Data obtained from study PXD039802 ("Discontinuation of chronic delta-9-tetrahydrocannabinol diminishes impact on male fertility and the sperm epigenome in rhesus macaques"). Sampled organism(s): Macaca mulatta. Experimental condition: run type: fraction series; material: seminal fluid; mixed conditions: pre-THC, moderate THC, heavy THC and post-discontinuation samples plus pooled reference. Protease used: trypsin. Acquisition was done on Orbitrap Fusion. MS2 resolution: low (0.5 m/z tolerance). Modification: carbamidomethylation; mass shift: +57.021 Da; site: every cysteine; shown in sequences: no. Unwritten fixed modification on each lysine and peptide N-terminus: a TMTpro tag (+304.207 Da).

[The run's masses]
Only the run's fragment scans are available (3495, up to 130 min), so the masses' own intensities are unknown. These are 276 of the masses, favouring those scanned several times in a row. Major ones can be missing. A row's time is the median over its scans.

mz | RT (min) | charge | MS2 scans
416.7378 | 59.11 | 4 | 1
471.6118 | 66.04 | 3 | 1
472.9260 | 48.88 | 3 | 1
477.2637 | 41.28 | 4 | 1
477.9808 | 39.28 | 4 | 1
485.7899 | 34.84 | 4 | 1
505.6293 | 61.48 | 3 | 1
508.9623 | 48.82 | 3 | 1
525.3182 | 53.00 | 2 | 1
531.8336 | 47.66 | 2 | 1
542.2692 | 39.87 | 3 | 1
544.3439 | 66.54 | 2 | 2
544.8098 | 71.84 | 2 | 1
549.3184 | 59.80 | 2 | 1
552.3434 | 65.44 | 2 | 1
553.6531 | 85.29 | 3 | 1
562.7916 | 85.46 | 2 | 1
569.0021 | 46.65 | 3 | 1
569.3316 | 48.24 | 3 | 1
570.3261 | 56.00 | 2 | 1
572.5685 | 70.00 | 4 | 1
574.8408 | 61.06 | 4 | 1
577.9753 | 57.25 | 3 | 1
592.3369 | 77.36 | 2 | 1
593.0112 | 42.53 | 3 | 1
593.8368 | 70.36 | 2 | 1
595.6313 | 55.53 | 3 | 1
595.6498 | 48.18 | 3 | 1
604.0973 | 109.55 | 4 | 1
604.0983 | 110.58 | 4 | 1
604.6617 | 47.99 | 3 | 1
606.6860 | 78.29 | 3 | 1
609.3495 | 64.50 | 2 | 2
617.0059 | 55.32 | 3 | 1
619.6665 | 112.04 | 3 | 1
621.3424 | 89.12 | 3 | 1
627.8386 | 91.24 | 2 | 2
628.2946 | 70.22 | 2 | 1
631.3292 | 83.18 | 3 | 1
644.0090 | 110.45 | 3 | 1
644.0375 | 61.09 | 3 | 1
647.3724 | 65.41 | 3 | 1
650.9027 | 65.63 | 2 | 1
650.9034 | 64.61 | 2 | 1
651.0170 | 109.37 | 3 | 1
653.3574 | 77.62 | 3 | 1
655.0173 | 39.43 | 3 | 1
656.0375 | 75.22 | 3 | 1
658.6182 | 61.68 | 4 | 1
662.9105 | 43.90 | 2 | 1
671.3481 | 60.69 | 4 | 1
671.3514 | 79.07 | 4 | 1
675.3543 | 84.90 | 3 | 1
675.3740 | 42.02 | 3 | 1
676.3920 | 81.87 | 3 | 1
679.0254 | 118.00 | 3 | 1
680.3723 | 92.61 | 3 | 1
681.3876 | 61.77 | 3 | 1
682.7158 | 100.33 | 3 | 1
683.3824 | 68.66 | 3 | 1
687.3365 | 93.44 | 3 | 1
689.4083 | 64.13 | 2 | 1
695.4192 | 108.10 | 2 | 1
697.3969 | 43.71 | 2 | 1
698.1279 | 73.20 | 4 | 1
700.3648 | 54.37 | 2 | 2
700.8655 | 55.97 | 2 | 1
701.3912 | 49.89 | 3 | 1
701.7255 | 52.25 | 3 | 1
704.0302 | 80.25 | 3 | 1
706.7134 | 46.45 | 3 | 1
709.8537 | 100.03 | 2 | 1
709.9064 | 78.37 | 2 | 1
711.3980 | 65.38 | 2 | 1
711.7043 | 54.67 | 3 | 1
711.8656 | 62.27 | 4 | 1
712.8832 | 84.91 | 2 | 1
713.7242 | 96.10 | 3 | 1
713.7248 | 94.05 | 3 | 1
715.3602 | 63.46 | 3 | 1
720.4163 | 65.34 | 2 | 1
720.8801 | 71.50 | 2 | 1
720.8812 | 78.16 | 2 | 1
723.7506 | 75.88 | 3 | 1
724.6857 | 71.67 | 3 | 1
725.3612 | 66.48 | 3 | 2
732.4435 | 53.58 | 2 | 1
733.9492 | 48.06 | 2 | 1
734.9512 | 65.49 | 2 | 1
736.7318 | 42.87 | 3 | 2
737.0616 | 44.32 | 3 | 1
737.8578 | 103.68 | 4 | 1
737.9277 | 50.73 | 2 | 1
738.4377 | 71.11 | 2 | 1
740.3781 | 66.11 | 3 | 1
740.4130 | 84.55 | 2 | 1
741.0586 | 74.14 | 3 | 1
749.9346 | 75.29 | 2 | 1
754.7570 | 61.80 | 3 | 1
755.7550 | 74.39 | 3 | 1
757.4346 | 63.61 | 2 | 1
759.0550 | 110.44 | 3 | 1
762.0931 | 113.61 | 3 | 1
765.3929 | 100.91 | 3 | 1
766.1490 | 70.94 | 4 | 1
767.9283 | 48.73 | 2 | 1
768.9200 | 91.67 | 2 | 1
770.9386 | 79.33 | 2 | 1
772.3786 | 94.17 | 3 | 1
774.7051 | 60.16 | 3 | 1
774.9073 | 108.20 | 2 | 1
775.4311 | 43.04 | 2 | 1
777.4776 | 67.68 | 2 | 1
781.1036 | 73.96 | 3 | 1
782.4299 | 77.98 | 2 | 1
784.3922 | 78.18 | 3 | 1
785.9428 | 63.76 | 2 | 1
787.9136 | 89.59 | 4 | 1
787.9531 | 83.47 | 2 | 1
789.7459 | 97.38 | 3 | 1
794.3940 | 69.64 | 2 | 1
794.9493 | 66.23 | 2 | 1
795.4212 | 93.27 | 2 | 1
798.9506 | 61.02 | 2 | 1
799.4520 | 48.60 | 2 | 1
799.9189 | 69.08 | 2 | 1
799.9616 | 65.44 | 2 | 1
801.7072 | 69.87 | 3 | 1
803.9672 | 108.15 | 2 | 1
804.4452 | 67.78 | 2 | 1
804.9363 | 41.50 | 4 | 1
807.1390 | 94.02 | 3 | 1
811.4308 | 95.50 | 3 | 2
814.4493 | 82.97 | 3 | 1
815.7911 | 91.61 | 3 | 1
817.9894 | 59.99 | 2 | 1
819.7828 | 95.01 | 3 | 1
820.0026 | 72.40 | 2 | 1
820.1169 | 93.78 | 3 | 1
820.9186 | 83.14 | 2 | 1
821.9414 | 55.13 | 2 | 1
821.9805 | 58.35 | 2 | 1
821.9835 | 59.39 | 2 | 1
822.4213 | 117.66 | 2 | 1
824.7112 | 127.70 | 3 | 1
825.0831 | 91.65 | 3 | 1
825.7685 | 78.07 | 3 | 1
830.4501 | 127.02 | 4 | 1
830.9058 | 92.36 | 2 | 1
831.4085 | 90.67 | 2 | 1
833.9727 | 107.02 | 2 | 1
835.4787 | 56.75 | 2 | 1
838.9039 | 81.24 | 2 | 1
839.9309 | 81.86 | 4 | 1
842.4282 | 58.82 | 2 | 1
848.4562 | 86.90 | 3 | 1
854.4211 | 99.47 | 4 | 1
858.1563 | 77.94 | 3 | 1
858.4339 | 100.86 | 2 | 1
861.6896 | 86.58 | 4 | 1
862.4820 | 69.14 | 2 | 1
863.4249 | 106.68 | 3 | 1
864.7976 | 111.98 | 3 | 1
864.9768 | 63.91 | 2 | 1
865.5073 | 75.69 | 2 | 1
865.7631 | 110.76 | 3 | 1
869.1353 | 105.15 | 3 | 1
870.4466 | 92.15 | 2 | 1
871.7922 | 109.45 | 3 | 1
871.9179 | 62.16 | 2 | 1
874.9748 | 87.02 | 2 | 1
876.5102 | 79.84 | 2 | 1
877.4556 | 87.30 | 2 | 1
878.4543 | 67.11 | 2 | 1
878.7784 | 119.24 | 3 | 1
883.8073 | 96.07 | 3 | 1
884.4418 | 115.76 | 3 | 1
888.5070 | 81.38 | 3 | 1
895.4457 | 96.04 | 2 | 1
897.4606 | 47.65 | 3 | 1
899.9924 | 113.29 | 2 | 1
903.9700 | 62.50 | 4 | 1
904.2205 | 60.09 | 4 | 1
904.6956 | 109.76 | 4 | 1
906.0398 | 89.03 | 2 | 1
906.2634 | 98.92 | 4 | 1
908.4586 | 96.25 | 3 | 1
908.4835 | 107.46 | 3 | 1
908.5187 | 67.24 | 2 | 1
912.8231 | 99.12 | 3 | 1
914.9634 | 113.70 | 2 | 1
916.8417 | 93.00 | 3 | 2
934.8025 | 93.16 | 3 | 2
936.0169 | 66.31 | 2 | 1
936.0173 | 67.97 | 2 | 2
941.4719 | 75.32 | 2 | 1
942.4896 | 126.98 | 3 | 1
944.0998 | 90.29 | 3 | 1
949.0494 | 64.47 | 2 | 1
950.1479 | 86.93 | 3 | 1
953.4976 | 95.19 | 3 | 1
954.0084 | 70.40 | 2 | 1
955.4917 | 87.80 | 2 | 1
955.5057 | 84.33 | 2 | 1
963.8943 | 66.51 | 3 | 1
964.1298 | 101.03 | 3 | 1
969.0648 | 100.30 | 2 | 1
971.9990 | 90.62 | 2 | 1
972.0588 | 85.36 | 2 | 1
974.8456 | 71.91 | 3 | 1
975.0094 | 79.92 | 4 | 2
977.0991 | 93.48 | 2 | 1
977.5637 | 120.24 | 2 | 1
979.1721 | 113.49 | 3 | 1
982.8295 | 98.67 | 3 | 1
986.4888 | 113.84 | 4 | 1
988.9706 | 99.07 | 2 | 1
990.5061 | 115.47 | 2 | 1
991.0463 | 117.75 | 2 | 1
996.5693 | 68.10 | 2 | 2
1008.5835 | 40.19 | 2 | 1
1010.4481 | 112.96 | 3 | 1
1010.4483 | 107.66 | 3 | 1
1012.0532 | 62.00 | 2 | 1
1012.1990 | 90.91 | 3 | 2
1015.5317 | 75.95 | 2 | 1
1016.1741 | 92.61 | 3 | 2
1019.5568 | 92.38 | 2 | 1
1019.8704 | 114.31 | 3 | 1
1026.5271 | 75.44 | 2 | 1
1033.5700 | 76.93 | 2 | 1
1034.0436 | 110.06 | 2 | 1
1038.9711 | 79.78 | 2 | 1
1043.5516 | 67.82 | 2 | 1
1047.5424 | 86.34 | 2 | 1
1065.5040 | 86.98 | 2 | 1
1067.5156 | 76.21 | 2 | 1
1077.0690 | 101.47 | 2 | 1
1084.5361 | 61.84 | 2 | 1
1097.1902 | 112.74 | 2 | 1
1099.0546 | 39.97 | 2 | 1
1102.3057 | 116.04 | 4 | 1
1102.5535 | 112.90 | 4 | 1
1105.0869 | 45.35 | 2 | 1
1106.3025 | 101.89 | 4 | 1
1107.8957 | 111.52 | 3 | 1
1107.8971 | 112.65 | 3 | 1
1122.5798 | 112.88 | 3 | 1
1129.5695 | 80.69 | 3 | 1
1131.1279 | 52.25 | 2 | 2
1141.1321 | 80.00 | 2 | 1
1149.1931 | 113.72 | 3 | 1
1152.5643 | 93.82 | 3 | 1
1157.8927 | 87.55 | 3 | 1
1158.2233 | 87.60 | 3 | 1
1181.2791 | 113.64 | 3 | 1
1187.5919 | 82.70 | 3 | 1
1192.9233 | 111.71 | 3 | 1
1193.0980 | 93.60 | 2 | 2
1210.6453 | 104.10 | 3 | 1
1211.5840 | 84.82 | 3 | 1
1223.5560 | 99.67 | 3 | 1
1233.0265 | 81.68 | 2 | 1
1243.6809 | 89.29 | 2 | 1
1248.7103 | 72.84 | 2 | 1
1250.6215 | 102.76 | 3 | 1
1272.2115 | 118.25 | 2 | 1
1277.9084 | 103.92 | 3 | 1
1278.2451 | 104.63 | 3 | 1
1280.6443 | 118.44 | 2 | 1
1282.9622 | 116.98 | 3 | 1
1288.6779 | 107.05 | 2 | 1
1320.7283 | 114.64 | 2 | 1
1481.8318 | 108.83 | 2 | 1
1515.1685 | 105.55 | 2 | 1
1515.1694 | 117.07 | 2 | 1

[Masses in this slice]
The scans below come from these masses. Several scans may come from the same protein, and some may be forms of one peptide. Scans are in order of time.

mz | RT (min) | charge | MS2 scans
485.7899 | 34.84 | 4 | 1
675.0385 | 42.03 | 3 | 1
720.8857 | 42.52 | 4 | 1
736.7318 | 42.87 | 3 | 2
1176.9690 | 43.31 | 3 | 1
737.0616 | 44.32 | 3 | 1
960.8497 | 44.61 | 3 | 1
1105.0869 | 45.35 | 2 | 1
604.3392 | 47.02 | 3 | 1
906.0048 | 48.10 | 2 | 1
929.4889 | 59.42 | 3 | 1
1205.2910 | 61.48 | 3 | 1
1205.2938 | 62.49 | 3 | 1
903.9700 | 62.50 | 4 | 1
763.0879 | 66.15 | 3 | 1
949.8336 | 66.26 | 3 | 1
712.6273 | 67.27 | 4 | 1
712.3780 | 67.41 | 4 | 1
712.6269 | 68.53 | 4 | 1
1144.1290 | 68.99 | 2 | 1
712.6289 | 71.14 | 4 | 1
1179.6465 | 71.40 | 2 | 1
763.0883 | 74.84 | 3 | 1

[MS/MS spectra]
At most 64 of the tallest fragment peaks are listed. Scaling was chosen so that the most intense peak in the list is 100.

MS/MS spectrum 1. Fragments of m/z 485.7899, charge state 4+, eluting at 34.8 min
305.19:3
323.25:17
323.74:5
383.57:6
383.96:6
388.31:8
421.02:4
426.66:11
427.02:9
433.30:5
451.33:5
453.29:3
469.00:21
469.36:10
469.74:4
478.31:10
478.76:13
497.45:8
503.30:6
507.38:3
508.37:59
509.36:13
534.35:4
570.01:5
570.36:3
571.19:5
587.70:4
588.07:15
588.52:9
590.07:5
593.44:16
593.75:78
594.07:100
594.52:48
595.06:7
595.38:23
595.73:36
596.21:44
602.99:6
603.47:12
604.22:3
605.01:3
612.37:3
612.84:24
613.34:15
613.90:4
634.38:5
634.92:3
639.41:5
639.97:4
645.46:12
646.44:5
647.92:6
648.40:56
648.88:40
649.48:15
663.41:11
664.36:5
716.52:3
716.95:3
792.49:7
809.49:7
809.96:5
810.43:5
Ions assigned: 427.02 = y6+++; 451.33 = y1; 497.45 = b8+++ or y8-H2O+++; 508.37 = y2; 509.36 = y2 isotope; 534.35 = b2; 612.84 = b5++; 645.46 = y3; 648.40 = b6++; 663.41 = b3; 664.36 = b3 isotope; 716.52 = y4; 792.49 = b4
Putative peptide: QTEEKAHGK
Est. probability: 99%
From: Semenogelin II (A0A5F8AN13)

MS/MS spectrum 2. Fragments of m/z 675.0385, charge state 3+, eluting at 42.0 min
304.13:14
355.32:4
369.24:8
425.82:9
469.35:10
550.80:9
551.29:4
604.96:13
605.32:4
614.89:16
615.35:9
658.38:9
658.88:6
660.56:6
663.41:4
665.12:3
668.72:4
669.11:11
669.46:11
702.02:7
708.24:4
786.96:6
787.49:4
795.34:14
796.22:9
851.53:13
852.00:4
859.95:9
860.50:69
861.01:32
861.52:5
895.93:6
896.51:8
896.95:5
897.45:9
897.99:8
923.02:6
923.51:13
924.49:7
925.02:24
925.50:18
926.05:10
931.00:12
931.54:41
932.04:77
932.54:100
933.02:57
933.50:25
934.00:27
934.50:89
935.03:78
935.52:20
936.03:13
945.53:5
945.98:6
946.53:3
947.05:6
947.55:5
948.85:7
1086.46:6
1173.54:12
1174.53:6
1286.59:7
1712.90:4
Ions assigned: 304.13 = y2; 369.24 = b1++; 425.82 = b2++; 469.35 = b3++; 550.80 = b4++; 614.89 = b5++; 658.38 = b6++; 669.11 = parent-H2O+++; 702.02 = b7++; 708.24 = y6; 786.96 = b9-H2O++; 795.34 = y7; 851.53 = b10-H2O++; 860.50 = b10++; 923.51 = y8; 924.49 = y8 isotope; 925.02 = b11++; 1086.46 = y9; 1173.54 = y10; 1174.53 = y10 isotope; 1286.59 = y11
Putative peptide: KISYQSSSTEER
Est. probability: 99%
From: Semenogelin II (A0A5F8AN13)

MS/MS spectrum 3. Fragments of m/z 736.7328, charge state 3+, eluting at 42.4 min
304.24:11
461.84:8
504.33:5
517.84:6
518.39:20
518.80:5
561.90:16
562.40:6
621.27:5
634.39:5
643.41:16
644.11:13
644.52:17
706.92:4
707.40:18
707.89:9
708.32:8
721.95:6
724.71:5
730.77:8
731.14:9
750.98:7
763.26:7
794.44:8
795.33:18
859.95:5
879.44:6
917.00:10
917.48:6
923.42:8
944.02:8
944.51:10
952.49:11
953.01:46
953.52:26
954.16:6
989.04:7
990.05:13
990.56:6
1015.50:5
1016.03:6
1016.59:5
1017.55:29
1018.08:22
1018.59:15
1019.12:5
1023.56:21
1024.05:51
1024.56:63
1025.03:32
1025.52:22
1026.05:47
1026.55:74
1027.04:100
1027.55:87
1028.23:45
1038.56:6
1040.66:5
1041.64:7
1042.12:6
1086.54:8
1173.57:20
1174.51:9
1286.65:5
Against scan 2, the neutral mass is about 185.08 Da heavier. Recurring here: that scan's y2, y7, y8, y9, y10 and y11. Shifted by that mass, divided by the ion's charge: scan 2's b1++ to 461.84 (b3++ here), b2++ to 518.39 (b4++ here), b3++ to 561.90 (b5++ here), b4++ to 643.41 (b6++ here), b5++ to 707.40 (b7++ here).
Ions assigned: 304.24 = y2; 461.84 = b3++; 518.39 = b4++; 561.90 = b5++; 621.27 = y5; 643.41 = b6++; 644.11 = y11++; 707.40 = b7++; 731.14 = parent-H2O+++; 750.98 = b8++; 794.44 = b9++; 795.33 = y7; 859.95 = y12++; 879.44 = b11-H2O++; 917.00 = y13++; 923.42 = y8; 944.02 = b12-H2O++; 953.01 = b12++; 1017.55 = b13++ or b4-H2O; 1086.54 = y9; 1173.57 = y10; 1174.51 = y10 isotope; 1286.65 = y11
Putative peptide: ANKISYQSSSTEER
Est. probability: 99%
From: Semenogelin II (A0A5F8AN13)

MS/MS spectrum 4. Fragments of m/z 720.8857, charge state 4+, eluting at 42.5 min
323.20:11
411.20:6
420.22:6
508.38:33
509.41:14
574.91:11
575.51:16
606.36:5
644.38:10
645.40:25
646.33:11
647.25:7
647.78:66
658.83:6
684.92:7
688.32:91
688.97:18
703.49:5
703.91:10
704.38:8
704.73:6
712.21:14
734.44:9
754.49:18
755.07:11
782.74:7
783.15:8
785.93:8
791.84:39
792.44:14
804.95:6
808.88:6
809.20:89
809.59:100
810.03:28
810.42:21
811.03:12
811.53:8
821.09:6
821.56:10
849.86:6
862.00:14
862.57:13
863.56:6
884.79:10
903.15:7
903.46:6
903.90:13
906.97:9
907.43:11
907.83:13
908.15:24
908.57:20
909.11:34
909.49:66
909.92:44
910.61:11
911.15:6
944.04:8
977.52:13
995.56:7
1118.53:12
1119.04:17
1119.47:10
Compared with scan 1, the neutral mass is about 940.38 Da heavier. Shared peaks include scan 1's y2 and y3. Shifted by that mass, divided by the ion's charge: that scan's b6++ to 1119.04 (b15++ here).
Ions assigned: 323.20 = y3++; 420.22 = b1; 508.38 = y2; 509.41 = y2 isotope; 606.36 = b3; 645.40 = y3; 646.33 = y3 isotope; 703.91 = y7++; 734.44 = b4; 754.49 = y8++; 791.84 = b16+++; 809.59 = y9-H2O++; 821.56 = b5; 862.00 = y10++; 908.57 = b6; 977.52 = b7-H2O; 995.56 = b7; 1119.04 = b15++
Putative peptide: DVSQSSSYSQTEEKAHGK
Est. probability: 99%
From: Semenogelin II (A0A5F8AN13)

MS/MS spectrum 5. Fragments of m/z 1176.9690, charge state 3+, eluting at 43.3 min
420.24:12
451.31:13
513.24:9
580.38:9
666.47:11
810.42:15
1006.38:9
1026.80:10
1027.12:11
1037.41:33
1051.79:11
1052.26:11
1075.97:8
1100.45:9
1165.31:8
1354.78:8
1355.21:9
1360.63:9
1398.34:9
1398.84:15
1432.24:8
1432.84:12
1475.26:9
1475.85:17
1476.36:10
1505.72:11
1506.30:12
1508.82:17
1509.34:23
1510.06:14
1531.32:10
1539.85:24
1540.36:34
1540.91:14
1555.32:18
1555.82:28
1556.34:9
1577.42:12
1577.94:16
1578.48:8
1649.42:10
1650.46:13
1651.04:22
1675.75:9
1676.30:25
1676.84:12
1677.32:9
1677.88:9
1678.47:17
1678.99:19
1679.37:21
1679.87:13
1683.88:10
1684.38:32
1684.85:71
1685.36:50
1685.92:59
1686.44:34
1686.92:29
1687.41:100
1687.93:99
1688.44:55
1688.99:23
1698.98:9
Ions assigned: 420.24 = b1; 451.31 = y1; 666.47 = y3; 1037.41 = y20+++; 1355.21 = y16++; 1398.34 = y17++; 1432.24 = b18++; 1475.85 = b19++ or b11; 1506.30 = y19++; 1539.85 = b20++; 1555.82 = y20++
Putative peptide: DVSQSSSYSQ[Deamidated]TEEKAHGKSQK
Est. probability: 35%
Other contenders: DVSQSSSYSQTEEKAHGKSQ[Deamidated]K - 20%
Same sequence; the site is what is uncertain.
From: Semenogelin II (A0A5F8AN13), if the peptide is right

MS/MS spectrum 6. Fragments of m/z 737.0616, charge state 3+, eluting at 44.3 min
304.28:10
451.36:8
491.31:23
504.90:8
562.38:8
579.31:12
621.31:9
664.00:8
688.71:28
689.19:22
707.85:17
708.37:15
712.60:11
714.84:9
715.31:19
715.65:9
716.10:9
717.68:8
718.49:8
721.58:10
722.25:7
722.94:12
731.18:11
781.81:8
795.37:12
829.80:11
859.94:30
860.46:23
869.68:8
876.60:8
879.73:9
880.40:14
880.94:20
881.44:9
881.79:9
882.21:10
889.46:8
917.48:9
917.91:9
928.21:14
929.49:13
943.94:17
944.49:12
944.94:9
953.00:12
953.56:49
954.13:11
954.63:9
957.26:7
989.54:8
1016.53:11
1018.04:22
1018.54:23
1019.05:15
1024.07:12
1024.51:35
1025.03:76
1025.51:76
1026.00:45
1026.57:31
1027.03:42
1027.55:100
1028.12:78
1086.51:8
Against scan 3, this peptide measures about 0.99 Da heavier. The peaks in common include that scan's b5++, b7++, y2, y5, y7, y9, y12++ and y13++.
Ions assigned: 304.28 = y2; 491.31 = b2; 562.38 = b5++; 621.31 = y5; 707.85 = b7++; 708.37 = y6; 731.18 = parent-H2O+++; 795.37 = y7; 859.94 = y12++; 889.46 = b11++; 917.48 = y13++; 953.56 = b12++; 1018.04 = b13++; 1086.51 = y9
Putative peptide: AN[Deamidated]KISYQSSSTEER
Est. probability: 98%
From: Semenogelin II (A0A5F8AN13)

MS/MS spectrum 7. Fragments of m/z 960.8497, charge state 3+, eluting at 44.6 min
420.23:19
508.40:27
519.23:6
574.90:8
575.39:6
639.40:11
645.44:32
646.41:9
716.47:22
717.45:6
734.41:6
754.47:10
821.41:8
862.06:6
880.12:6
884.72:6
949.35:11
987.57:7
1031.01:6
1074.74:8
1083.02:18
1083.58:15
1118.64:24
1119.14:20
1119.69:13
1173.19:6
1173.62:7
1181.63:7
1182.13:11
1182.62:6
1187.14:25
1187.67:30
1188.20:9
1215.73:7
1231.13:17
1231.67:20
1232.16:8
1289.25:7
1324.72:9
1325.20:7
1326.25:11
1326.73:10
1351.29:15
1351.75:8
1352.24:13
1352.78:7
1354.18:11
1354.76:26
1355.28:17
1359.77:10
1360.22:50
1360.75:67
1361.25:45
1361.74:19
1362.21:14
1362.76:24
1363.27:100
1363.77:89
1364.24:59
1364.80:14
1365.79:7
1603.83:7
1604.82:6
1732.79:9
The same neutral mass as scan 4, in a different charge state, but 2 min later. Recurring here: scan 4's b1, b4, b5, b15++, y2, y3, y8++ and y10++.
Ions assigned: 420.23 = b1; 508.40 = y2; 519.23 = b2; 574.90 = y5++; 639.40 = y6++; 645.44 = y3; 646.41 = y3 isotope; 716.47 = y4; 734.41 = b4; 754.47 = y8++; 821.41 = b5; 862.06 = y10++; 1031.01 = y13++; 1083.02 = b14++; 1118.64 = b15++; 1181.63 = y16++; 1187.14 = b16++; 1215.73 = b17++; 1231.13 = y17++; 1603.83 = b12; 1604.82 = b12 isotope; 1732.79 = b13
Putative peptide: DVSQSSSYSQTEEKAHGK
Est. probability: 99%
From: Semenogelin II (A0A5F8AN13)

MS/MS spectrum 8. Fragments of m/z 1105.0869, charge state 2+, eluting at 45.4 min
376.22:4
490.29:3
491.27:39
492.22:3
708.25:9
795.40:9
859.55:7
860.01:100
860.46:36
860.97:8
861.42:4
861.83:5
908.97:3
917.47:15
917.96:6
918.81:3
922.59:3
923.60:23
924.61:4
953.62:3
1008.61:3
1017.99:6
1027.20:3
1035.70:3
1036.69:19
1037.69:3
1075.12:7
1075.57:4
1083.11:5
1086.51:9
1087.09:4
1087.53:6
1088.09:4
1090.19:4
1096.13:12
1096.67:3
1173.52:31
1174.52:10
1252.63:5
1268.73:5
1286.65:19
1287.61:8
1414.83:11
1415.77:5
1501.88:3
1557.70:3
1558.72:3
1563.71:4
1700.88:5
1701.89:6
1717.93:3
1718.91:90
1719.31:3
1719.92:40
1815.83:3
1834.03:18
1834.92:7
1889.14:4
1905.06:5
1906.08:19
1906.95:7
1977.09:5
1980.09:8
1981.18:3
The same neutral mass as scan 6, at another charge. The peaks in common include that scan's b2, y6, y7, y9, y12++ and y13++.
Ions assigned: 376.22 = b1; 491.27 = b2; 492.22 = b2 isotope; 708.25 = y6; 795.40 = y7; 860.01 = y12++; 917.47 = y13++; 923.60 = b3; 924.61 = b3 isotope; 1008.61 = a4; 1036.69 = b4; 1037.69 = b4 isotope; 1086.51 = y9; 1096.13 = parent-H2O++; 1173.52 = y10; 1174.52 = y10 isotope; 1268.73 = b6-H2O; 1286.65 = y11; 1287.61 = y11 isotope; 1414.83 = b7; 1415.77 = b7 isotope; 1501.88 = b8; 1700.88 = y12-H2O; 1701.89 = y12-NH3; 1718.91 = y12; 1815.83 = y13-H2O; 1834.03 = y13; 1834.92 = y13 isotope; 1889.14 = b12-NH3; 1906.08 = b12; 1906.95 = b12 isotope
Putative peptide: AN[Deamidated]KISYQSSSTEER
Est. probability: 55%
Other contenders: ANKISYQ[Deamidated]SSSTEER - 10%
Same sequence; the site is what is uncertain.
From: Semenogelin II (A0A5F8AN13), if the peptide is right

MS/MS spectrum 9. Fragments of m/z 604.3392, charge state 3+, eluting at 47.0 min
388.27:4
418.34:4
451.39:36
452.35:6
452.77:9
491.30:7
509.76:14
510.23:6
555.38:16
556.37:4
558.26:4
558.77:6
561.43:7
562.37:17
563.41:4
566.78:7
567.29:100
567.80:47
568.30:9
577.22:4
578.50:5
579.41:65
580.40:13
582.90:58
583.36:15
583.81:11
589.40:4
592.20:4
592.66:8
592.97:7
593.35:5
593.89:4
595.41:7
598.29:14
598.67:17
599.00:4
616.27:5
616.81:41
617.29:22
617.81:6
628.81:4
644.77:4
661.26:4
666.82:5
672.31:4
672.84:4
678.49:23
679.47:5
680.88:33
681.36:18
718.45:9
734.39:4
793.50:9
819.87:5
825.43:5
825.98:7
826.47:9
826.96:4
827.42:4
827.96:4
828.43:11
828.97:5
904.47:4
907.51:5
Ions assigned: 418.34 = b1; 451.39 = y1; 452.35 = y1 isotope; 452.77 = b5++; 509.76 = b6++ or y6-H2O++; 555.38 = b2; 556.37 = b2 isotope; 561.43 = y2-H2O; 562.37 = y2-NH3; 563.41 = y2-NH3 isotope; 567.29 = b7++; 579.41 = y2; 580.40 = y2 isotope; 598.67 = parent-H2O+++; 616.81 = b8++; 628.81 = y8++; 678.49 = y3; 679.47 = y3 isotope; 680.88 = b9++; 718.45 = b3; 793.50 = y4; 904.47 = b5; 907.51 = y5
Putative peptide: LHYGENDVQK
Est. probability: 99%
From: Semenogelin II (A0A5F8AN13)

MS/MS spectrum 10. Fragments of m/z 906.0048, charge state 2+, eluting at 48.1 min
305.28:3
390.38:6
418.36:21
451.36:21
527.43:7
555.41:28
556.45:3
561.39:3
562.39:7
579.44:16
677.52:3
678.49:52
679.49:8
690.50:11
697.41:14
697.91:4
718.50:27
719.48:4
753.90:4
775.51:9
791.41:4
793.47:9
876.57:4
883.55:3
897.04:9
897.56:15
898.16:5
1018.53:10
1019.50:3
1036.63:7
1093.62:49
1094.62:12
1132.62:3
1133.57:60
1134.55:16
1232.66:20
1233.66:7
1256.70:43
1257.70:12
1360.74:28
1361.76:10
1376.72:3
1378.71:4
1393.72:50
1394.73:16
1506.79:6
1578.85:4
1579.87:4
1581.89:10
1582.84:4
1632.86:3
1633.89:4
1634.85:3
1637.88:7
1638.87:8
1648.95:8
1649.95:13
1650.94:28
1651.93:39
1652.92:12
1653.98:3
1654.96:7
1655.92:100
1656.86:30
Same neutral mass as scan 9, at another charge. The peaks in common include that scan's b1, b2, b3, y1, y2, y3 and y4.
Ions assigned: 390.38 = a1; 418.36 = b1; 451.36 = y1; 527.43 = a2; 555.41 = b2; 556.45 = b2 isotope; 561.39 = y2-H2O; 562.39 = y2-NH3; 579.44 = y2; 678.49 = y3; 679.49 = y3 isotope; 690.50 = a3; 697.41 = y9++; 718.50 = b3; 719.48 = b3 isotope; 775.51 = b4; 793.47 = y4; 876.57 = a5; 897.04 = parent-H2O++; 1018.53 = b6; 1036.63 = y6; 1093.62 = y7; 1094.62 = y7 isotope; 1133.57 = b7; 1134.55 = b7 isotope; 1232.66 = b8; 1233.66 = b8 isotope; 1256.70 = y8; 1257.70 = y8 isotope; 1360.74 = b9; 1361.76 = b9 isotope; 1376.72 = y9-NH3; 1393.72 = y9; 1394.73 = y9 isotope
Putative peptide: LHYGENDVQK
Est. probability: 99%
From: Semenogelin II (A0A5F8AN13)

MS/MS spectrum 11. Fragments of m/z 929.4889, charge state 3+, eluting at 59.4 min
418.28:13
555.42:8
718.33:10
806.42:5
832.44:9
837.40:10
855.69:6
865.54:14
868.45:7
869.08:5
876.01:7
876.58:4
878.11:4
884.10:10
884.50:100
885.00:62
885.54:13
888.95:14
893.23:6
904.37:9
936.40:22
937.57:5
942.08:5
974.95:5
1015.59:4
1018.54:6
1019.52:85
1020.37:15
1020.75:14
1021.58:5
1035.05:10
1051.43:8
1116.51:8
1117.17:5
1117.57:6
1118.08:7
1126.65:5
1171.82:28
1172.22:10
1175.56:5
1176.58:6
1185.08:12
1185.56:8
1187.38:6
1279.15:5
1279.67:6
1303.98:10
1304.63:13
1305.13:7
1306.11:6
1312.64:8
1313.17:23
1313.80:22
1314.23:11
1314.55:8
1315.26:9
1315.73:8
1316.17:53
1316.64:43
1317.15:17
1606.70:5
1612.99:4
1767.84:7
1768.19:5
Ions assigned: 418.28 = b1; 555.42 = b2; 718.33 = b3; 806.42 = y11++; 837.40 = y7; 868.45 = b10++; 884.50 = y13++; 904.37 = b5; 936.40 = y8; 937.57 = y8 isotope; 942.08 = y14++; 1019.52 = b6; 1020.37 = b6 isotope; 1035.05 = y16++; 1051.43 = y9; 1116.51 = y17++; 1126.65 = b15++; 1175.56 = b8; 1185.08 = y18++; 1767.84 = y13
Putative peptide: LHYGEN[Deamidated]GVQKDVSQSSICR
Est. probability: 99%
From: Semenogelin II (A0A5F8AN13)

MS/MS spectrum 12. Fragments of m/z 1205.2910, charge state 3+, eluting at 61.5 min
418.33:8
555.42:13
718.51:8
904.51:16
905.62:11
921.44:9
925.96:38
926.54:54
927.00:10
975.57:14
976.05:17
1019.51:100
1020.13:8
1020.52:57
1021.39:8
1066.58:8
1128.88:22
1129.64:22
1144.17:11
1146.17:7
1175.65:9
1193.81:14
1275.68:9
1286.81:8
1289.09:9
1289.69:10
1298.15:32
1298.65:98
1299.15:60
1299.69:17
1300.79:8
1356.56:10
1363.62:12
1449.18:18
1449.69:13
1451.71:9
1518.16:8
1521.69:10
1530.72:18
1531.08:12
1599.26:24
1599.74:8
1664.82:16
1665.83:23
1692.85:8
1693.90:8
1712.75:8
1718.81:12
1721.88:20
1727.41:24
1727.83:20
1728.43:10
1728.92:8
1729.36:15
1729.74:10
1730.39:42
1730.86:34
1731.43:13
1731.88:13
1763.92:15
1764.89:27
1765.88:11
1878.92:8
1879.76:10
Ions assigned: 418.33 = b1; 555.42 = b2; 718.51 = b3; 904.51 = b5; 905.62 = b5 isotope; 921.44 = y5-NH3; 925.96 = b11++; 975.57 = b12++; 1019.51 = b6; 1066.58 = y23+++; 1175.65 = b8; 1275.68 = y8; 1298.65 = y18++; 1449.18 = y21++; 1449.69 = y10; 1518.16 = b22++; 1530.72 = y22++; 1599.26 = y23++; 1664.82 = y12; 1763.92 = y13; 1878.92 = y14; 1879.76 = y14 isotope
Putative peptide: LHYGEN[Deamidated]GVQKDVSQSSSYSQTEEK
Est. probability: 95%
From: Semenogelin II (A0A5F8AN13)

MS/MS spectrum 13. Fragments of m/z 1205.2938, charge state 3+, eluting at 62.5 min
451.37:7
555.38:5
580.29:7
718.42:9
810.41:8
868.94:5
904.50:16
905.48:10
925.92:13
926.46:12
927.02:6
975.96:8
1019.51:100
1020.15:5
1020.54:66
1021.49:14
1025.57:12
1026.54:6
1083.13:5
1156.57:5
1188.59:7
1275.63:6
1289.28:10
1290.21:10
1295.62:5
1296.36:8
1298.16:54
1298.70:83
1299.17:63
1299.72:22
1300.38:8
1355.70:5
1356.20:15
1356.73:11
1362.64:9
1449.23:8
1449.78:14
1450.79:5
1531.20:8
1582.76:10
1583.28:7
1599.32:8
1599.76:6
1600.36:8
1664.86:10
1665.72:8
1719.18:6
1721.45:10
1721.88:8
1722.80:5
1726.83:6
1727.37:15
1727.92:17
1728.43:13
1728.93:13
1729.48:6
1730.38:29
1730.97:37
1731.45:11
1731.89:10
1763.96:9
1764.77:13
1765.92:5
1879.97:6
Same precursor as scan 12. Recurring here: that scan's b6, b11++, b12++, y8, y10, y12, y13 and y18++.
Ions assigned: 451.37 = y1; 555.38 = b2; 580.29 = y2; 718.42 = b3; 810.41 = y4; 904.50 = b5; 905.48 = b5 isotope; 925.92 = b11++; 975.96 = b12++; 1019.51 = b6; 1025.57 = y6; 1026.54 = y6 isotope; 1083.13 = b14++; 1188.59 = y7; 1275.63 = y8; 1289.28 = y18-H2O++; 1298.16 = y18++; 1355.70 = y19++; 1362.64 = y9; 1449.78 = y10; 1450.79 = y10 isotope; 1582.76 = b23++; 1664.86 = y12; 1665.72 = y12 isotope; 1763.96 = y13
Putative peptide: LHYGEN[Deamidated]GVQKDVSQSSSYSQTEEK
Est. probability: 90%
From: Semenogelin II (A0A5F8AN13)

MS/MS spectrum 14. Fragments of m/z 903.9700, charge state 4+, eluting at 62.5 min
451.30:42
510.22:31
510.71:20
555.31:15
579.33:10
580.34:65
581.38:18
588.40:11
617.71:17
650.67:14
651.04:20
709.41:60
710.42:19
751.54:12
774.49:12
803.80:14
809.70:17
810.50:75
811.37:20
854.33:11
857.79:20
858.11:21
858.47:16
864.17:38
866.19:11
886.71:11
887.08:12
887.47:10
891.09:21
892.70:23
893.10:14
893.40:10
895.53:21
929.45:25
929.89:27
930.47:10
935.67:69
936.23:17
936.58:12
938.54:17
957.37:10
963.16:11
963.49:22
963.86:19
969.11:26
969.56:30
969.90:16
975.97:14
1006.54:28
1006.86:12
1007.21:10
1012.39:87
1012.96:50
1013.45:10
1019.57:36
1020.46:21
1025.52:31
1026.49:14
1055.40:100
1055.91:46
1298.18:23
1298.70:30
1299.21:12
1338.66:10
Relative to scan 13, this peptide measures about 1.01 Da lighter. Recurring here: scan 13's b2, y1, y2, y4, y6 and y18++.
Ions assigned: 451.30 = y1; 510.22 = b6++; 555.31 = b2; 580.34 = y2; 581.38 = y2 isotope; 709.41 = y3; 710.42 = y3 isotope; 810.50 = y4; 811.37 = y4 isotope; 938.54 = y5; 1025.52 = y6; 1026.49 = y6 isotope; 1298.18 = y18++; 1338.66 = b19++
Putative peptide: LHYGENGVQKDVSQSSSYSQTEEK
Est. probability: 99%
From: Semenogelin II (A0A5F8AN13)

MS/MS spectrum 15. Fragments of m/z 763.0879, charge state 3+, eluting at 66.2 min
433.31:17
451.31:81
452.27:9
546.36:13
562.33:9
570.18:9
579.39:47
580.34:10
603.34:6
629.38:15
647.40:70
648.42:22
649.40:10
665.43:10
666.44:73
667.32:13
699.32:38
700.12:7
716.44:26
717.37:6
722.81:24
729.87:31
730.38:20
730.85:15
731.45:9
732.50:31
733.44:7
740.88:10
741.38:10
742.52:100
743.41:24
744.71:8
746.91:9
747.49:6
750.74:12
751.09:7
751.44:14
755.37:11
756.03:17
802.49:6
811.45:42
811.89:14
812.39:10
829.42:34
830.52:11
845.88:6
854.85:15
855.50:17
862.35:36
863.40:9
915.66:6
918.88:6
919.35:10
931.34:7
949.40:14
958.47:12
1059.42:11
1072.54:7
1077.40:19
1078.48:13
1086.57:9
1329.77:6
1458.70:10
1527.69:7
Ions assigned: 433.31 = b1; 451.31 = y1; 452.27 = y1 isotope; 546.36 = b2; 562.33 = y2-NH3; 579.39 = y2; 580.34 = y2 isotope; 629.38 = b3-H2O; 647.40 = b3; 665.43 = b9++; 666.44 = y3; 667.32 = y3 isotope; 729.87 = b10++; 732.50 = a4; 742.52 = b4-H2O; 743.41 = b4-H2O isotope; 755.37 = y10-H2O++; 802.49 = b11-H2O++; 811.45 = b11++; 829.42 = y4; 830.52 = y4 isotope; 845.88 = b12-H2O++; 854.85 = b12++; 958.47 = y5; 1072.54 = b7; 1086.57 = y6; 1329.77 = b9; 1458.70 = b10; 1527.69 = y10
Putative peptide: QITIPSQEQEYSQK
Est. probability: 99%
From: Semenogelin II (A0A5F8AN13)

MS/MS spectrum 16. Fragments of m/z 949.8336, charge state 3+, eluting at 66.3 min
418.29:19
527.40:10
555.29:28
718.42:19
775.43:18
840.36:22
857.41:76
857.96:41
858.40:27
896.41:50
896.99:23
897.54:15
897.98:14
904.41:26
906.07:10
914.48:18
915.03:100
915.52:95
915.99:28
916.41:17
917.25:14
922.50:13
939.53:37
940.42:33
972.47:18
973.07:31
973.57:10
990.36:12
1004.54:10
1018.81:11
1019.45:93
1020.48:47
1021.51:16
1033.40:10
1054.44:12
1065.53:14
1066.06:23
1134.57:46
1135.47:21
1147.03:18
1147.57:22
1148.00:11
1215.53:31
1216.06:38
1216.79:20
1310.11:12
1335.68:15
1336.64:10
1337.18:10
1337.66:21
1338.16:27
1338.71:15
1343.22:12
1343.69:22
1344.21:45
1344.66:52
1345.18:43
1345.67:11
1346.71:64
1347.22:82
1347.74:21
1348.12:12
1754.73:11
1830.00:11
Against scan 9, the neutral mass is about 1036.48 Da heavier. Shared peaks include scan 9's b1, b2, b3 and b5.
Ions assigned: 418.29 = b1; 527.40 = a2; 555.29 = b2; 718.42 = b3; 775.43 = b4; 840.36 = y7; 857.41 = y12++; 904.41 = b5; 906.07 = y13-H2O++; 915.03 = y13++; 922.50 = y8-NH3; 939.53 = y8; 972.47 = y14++; 1004.54 = b12++; 1019.45 = b6; 1020.48 = b6 isotope; 1054.44 = y9; 1065.53 = y16++; 1134.57 = b7; 1135.47 = b7 isotope; 1216.06 = y18++; 1337.66 = b18++
Putative peptide: LHYGEN[Deamidated]DVQKDVSQSSIYR
Est. probability: 98%
From: Semenogelin II (A0A5F8AN13)

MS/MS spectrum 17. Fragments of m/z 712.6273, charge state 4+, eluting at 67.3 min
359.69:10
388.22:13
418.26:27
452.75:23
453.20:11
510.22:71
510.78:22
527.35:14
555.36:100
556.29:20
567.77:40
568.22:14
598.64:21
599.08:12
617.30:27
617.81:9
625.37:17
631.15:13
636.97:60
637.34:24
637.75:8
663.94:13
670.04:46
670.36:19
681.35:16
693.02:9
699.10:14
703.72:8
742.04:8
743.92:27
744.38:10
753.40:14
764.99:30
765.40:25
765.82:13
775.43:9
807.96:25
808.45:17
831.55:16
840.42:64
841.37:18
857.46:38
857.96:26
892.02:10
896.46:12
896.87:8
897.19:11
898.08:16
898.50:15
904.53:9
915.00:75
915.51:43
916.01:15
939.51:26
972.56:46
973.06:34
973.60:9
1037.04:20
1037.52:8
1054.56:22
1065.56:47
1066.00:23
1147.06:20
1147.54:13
The same neutral mass as scan 16, at another charge. Shared peaks include scan 16's b5, y7, y8, y9, y12++, y13++, y14++ and y16++.
Ions assigned: 359.69 = b3++; 388.22 = b4++; 418.26 = b1; 452.75 = b5++; 510.22 = b6++; 527.35 = a2; 555.36 = b2; 556.29 = b2 isotope; 567.77 = b7++; 617.30 = b8++; 625.37 = y5; 636.97 = b11+++; 670.04 = b12+++; 681.35 = b9++; 743.92 = y10++; 753.40 = y6; 775.43 = b4; 807.96 = y11++; 840.42 = y7; 841.37 = y7 isotope; 857.46 = y12++; 904.53 = b5; 915.00 = y13++; 939.51 = y8; 972.56 = y14++; 1037.04 = y15++; 1054.56 = y9; 1065.56 = y16++
Putative peptide: LHYGEN[Deamidated]DVQKDVSQSSIYR
Est. probability: 98%
From: Semenogelin II (A0A5F8AN13)

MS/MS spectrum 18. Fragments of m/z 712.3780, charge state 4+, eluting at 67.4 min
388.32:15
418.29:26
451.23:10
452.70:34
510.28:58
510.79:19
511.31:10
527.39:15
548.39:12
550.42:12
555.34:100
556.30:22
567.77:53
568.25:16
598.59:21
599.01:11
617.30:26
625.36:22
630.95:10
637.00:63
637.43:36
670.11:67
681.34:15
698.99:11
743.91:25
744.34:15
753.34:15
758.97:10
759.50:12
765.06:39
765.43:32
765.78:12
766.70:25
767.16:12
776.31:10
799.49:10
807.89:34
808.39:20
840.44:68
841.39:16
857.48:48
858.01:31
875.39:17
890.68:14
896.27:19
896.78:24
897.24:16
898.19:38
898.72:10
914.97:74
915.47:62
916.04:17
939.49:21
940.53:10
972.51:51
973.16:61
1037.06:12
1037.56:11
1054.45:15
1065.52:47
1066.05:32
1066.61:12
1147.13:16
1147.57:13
Compared with scan 16, this peptide measures about 1.00 Da lighter. Recurring here: that scan's b2, y7, y8, y9, y12++, y13++, y14++ and y16++.
Ions assigned: 388.32 = b4++; 418.29 = b1; 451.23 = y3; 452.70 = b5++; 527.39 = a2; 555.34 = b2; 556.30 = b2 isotope; 625.36 = y5; 637.00 = b11+++; 681.34 = b9++; 743.91 = y10++; 753.34 = y6; 765.06 = y17+++; 807.89 = y11++; 840.44 = y7; 841.39 = y7 isotope; 857.48 = y12++; 914.97 = y13++; 939.49 = y8; 940.53 = y8 isotope; 972.51 = y14++; 1054.45 = y9; 1065.52 = y16++
Putative peptide: LHYGENDVQKDVSQSSIYR
Est. probability: 99%
From: Semenogelin II (A0A5F8AN13)

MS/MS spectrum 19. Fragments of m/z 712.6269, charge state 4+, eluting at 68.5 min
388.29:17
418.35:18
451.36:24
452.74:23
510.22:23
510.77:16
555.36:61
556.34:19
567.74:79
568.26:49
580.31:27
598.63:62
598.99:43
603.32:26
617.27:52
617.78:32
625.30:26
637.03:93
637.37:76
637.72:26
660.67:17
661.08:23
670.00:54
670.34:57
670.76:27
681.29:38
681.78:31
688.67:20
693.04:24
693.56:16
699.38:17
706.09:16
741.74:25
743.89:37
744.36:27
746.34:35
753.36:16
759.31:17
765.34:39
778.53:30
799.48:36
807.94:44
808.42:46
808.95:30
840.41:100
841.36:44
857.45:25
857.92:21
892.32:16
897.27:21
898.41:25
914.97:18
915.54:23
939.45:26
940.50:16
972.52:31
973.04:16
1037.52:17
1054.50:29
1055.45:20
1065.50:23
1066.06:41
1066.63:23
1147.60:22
The same neutral mass as scan 16, in a different charge state, but 2 min later. Shared peaks include scan 16's b2, y7, y8, y9, y12++, y13++, y14++ and y16++.
Ions assigned: 388.29 = b4++; 418.35 = b1; 451.36 = y3; 452.74 = b5++; 510.22 = b6++; 555.36 = b2; 556.34 = b2 isotope; 567.74 = b7++; 598.99 = b10+++; 617.27 = b8++; 625.30 = y5; 637.37 = b11+++; 670.34 = b12+++; 681.29 = b9++; 743.89 = y10++; 753.36 = y6; 765.34 = y17+++; 808.42 = y11++; 840.41 = y7; 841.36 = y7 isotope; 857.45 = y12++; 914.97 = y13++; 939.45 = y8; 940.50 = y8 isotope; 972.52 = y14++; 1037.52 = y15++ or y9-NH3; 1054.50 = y9; 1055.45 = y9 isotope; 1065.50 = y16++
Putative peptide: LHYGEN[Deamidated]DVQKDVSQSSIYR
Est. probability: 95%
From: Semenogelin II (A0A5F8AN13)

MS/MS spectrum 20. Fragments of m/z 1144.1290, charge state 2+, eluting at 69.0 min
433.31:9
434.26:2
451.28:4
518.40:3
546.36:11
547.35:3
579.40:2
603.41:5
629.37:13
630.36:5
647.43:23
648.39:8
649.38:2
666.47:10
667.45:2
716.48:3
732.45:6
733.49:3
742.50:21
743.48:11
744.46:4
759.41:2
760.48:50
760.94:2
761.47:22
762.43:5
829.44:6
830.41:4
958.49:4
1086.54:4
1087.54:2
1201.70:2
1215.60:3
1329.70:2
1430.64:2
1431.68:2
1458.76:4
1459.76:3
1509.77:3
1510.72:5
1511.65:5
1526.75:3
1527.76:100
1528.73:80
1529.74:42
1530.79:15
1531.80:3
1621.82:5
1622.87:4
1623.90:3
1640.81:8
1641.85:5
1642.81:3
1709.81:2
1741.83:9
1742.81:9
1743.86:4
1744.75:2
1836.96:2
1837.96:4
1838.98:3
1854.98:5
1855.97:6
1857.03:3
Same neutral mass as scan 15, at another charge, but 3 min later. Recurring here: scan 15's b10, y1, y2, y3, y4, y5, y6 and y10.
Ions assigned: 433.31 = b1; 451.28 = y1; 518.40 = a2; 546.36 = b2; 547.35 = b2 isotope; 579.40 = y2; 629.37 = b3-H2O; 647.43 = b3; 666.47 = y3; 667.45 = y3 isotope; 732.45 = a4; 742.50 = b4-H2O; 760.48 = b4; 829.44 = y4; 830.41 = y4 isotope; 958.49 = y5; 1086.54 = y6; 1087.54 = y6 isotope; 1201.70 = b8; 1215.60 = y7; 1329.70 = b9; 1430.64 = y9; 1431.68 = y9 isotope; 1458.76 = b10; 1459.76 = b10 isotope; 1509.77 = y10-H2O; 1510.72 = y10-NH3; 1511.65 = y10-NH3 isotope; 1527.76 = y10; 1528.73 = y10 isotope; 1621.82 = b11; 1640.81 = y11; 1641.85 = y11 isotope; 1741.83 = y12; 1742.81 = y12 isotope; 1837.96 = y13-NH3; 1838.98 = y13-NH3 isotope; 1854.98 = y13; 1855.97 = y13 isotope
Putative peptide: QITIPSQEQEYSQK
Est. probability: 99%
From: Semenogelin II (A0A5F8AN13)

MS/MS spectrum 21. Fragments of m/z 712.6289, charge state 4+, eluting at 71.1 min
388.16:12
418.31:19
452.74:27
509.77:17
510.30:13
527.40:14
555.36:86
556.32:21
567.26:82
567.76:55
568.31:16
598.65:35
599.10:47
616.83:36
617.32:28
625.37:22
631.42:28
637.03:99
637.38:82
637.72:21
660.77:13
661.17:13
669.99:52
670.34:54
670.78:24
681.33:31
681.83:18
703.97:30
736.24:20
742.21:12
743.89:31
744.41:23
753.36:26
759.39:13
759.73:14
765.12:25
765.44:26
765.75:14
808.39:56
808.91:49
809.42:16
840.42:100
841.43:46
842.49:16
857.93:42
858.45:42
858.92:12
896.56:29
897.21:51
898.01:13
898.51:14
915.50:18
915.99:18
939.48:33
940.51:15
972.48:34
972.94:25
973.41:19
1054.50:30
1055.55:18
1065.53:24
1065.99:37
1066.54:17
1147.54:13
Same precursor as scan 17, but 4 min later. A modification may sit on another residue here, which would move the fragments between the two sites. Shared peaks include scan 17's y6, y7, y8, y9, y10++, y11++, y14++ and y16++.
Ions assigned: 388.16 = b4++; 418.31 = b1; 452.74 = b5++; 509.77 = b6++; 527.40 = a2; 555.36 = b2; 556.32 = b2 isotope; 567.26 = b7++; 616.83 = b8++; 625.37 = y5; 637.38 = b11+++; 670.34 = b12+++; 681.33 = b9++; 743.89 = y10++; 753.36 = y6; 808.39 = y11++; 840.42 = y7; 841.43 = y7 isotope; 858.45 = y12++; 915.50 = y13++; 939.48 = y8; 940.51 = y8 isotope; 972.48 = y14++; 1054.50 = y9; 1055.55 = y9 isotope; 1065.99 = y16++
Putative peptide: LHYGENDVQ[Deamidated]KDVSQSSIYR
Est. probability: 90%
From: Semenogelin II (A0A5F8AN13)

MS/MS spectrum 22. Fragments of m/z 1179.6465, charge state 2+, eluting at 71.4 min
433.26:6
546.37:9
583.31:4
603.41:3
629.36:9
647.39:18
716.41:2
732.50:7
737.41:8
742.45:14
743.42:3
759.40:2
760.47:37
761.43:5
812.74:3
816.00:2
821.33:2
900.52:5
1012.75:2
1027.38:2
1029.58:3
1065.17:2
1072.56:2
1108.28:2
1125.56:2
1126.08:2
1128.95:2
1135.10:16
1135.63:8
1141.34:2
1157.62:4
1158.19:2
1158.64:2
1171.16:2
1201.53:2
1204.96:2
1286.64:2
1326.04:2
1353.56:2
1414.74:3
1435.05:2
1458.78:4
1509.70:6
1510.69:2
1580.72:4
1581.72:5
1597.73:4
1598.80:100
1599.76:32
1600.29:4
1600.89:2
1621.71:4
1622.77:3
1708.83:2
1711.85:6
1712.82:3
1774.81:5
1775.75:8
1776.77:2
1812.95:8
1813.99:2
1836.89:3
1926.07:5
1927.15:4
Against scan 20, the neutral mass is about 71.04 Da heavier. Recurring here: scan 20's b1, b2, b3, b4, b10 and b11. Shifted by that mass: that scan's y3 to 737.41 (y4 here), y4 to 900.52 (y5 here), y5 to 1029.58 (y6 here), y6 to 1157.62 (y7 here), y7 to 1286.64 (y8 here).
Ions assigned: 433.26 = b1; 546.37 = b2; 629.36 = b3-H2O; 647.39 = b3; 732.50 = a4; 737.41 = y4; 742.45 = b4-H2O; 760.47 = b4; 761.43 = b4 isotope; 900.52 = y5; 1029.58 = y6; 1072.56 = b7; 1135.10 = b14++; 1157.62 = y7; 1286.64 = y8; 1414.74 = y9; 1458.78 = b10; 1580.72 = y11-H2O; 1581.72 = y11-NH3; 1598.80 = y11; 1599.76 = y11 isotope; 1621.71 = b11; 1622.77 = b11 isotope; 1708.83 = b12; 1711.85 = y12; 1712.82 = y12 isotope; 1812.95 = y13; 1813.99 = y13 isotope; 1836.89 = b13; 1926.07 = y14; 1927.15 = y14 isotope
Putative peptide: QITIPSQEQEYSQKA
Est. probability: 99%
From: Semenogelin II (A0A5F8AN13)

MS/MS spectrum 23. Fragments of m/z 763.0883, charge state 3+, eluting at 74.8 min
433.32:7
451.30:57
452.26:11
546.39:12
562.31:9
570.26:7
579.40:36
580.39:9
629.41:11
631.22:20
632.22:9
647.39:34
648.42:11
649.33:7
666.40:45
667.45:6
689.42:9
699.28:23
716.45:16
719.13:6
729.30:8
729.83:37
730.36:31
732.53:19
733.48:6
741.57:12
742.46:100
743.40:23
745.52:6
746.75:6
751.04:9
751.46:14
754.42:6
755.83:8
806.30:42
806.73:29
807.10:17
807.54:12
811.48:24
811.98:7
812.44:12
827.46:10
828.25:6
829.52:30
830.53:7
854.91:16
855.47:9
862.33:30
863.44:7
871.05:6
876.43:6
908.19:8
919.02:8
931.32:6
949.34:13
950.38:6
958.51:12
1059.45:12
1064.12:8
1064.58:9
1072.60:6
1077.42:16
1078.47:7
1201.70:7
Same neutral mass as scan 20, in a different charge state, but 6 min later. The peaks in common include that scan's b2, b3, b8, y1, y2, y3, y4 and y5.
Ions assigned: 451.30 = y1; 452.26 = y1 isotope; 546.39 = b2; 562.31 = y2-NH3; 579.40 = y2; 580.39 = y2 isotope; 629.41 = b3-H2O; 647.39 = b3; 666.40 = y3; 667.45 = y3 isotope; 729.83 = b10++; 732.53 = a4; 742.46 = b4-H2O; 743.40 = b4-H2O isotope; 811.48 = b11++ or y4-H2O; 829.52 = y4; 830.53 = y4 isotope; 854.91 = b12++; 958.51 = y5; 1072.60 = b7; 1201.70 = b8
Putative peptide: QITIPSQEQEYSQK
Est. probability: 99%
From: Semenogelin II (A0A5F8AN13)

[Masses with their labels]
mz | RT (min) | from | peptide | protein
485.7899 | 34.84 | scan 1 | QTEEKAHGK | Semenogelin II (A0A5F8AN13)
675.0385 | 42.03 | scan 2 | KISYQSSSTEER | Semenogelin II (A0A5F8AN13)
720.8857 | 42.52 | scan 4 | DVSQSSSYSQTEEKAHGK | Semenogelin II (A0A5F8AN13)
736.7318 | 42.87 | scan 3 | ANKISYQSSSTEER | Semenogelin II (A0A5F8AN13)
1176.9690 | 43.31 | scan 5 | DVSQSSSYSQ[Deamidated]TEEKAHGKSQK (only a guess) | Semenogelin II (A0A5F8AN13), if the peptide is right
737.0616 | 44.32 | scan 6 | AN[Deamidated]KISYQSSSTEER | Semenogelin II (A0A5F8AN13)
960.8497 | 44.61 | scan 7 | DVSQSSSYSQTEEKAHGK | Semenogelin II (A0A5F8AN13)
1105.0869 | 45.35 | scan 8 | AN[Deamidated]KISYQSSSTEER (uncertain) | Semenogelin II (A0A5F8AN13), if the peptide is right
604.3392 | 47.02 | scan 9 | LHYGENDVQK | Semenogelin II (A0A5F8AN13)
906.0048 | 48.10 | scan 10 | LHYGENDVQK | Semenogelin II (A0A5F8AN13)
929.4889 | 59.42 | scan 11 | LHYGEN[Deamidated]GVQKDVSQSSICR | Semenogelin II (A0A5F8AN13)
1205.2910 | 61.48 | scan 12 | LHYGEN[Deamidated]GVQKDVSQSSSYSQTEEK | Semenogelin II (A0A5F8AN13)
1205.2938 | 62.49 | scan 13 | LHYGEN[Deamidated]GVQKDVSQSSSYSQTEEK | Semenogelin II (A0A5F8AN13)
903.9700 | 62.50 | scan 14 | LHYGENGVQKDVSQSSSYSQTEEK | Semenogelin II (A0A5F8AN13)
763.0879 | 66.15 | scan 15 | QITIPSQEQEYSQK | Semenogelin II (A0A5F8AN13)
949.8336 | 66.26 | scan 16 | LHYGEN[Deamidated]DVQKDVSQSSIYR | Semenogelin II (A0A5F8AN13)
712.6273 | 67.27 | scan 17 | LHYGEN[Deamidated]DVQKDVSQSSIYR | Semenogelin II (A0A5F8AN13)
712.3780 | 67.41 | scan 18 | LHYGENDVQKDVSQSSIYR | Semenogelin II (A0A5F8AN13)
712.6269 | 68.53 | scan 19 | LHYGEN[Deamidated]DVQKDVSQSSIYR | Semenogelin II (A0A5F8AN13)
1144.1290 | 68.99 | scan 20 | QITIPSQEQEYSQK | Semenogelin II (A0A5F8AN13)
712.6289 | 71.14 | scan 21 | LHYGENDVQ[Deamidated]KDVSQSSIYR | Semenogelin II (A0A5F8AN13)
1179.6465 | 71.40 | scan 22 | QITIPSQEQEYSQKA | Semenogelin II (A0A5F8AN13)
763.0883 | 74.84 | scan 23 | QITIPSQEQEYSQK | Semenogelin II (A0A5F8AN13)

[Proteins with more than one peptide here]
- Scans 1, 2, 3, 4, 6, 7, 9, 10, 11, 12, 13, 14, 15, 16, 17, 18, 19, 20, 21, 22 and 23: 10 peptides of Semenogelin II (A0A5F8AN13). These scans cover residues 371-379, 397-410, 412-430, 443-457, 472-490 and 532-559 of its 756 residues. Scans 5 and 8 may belong here too.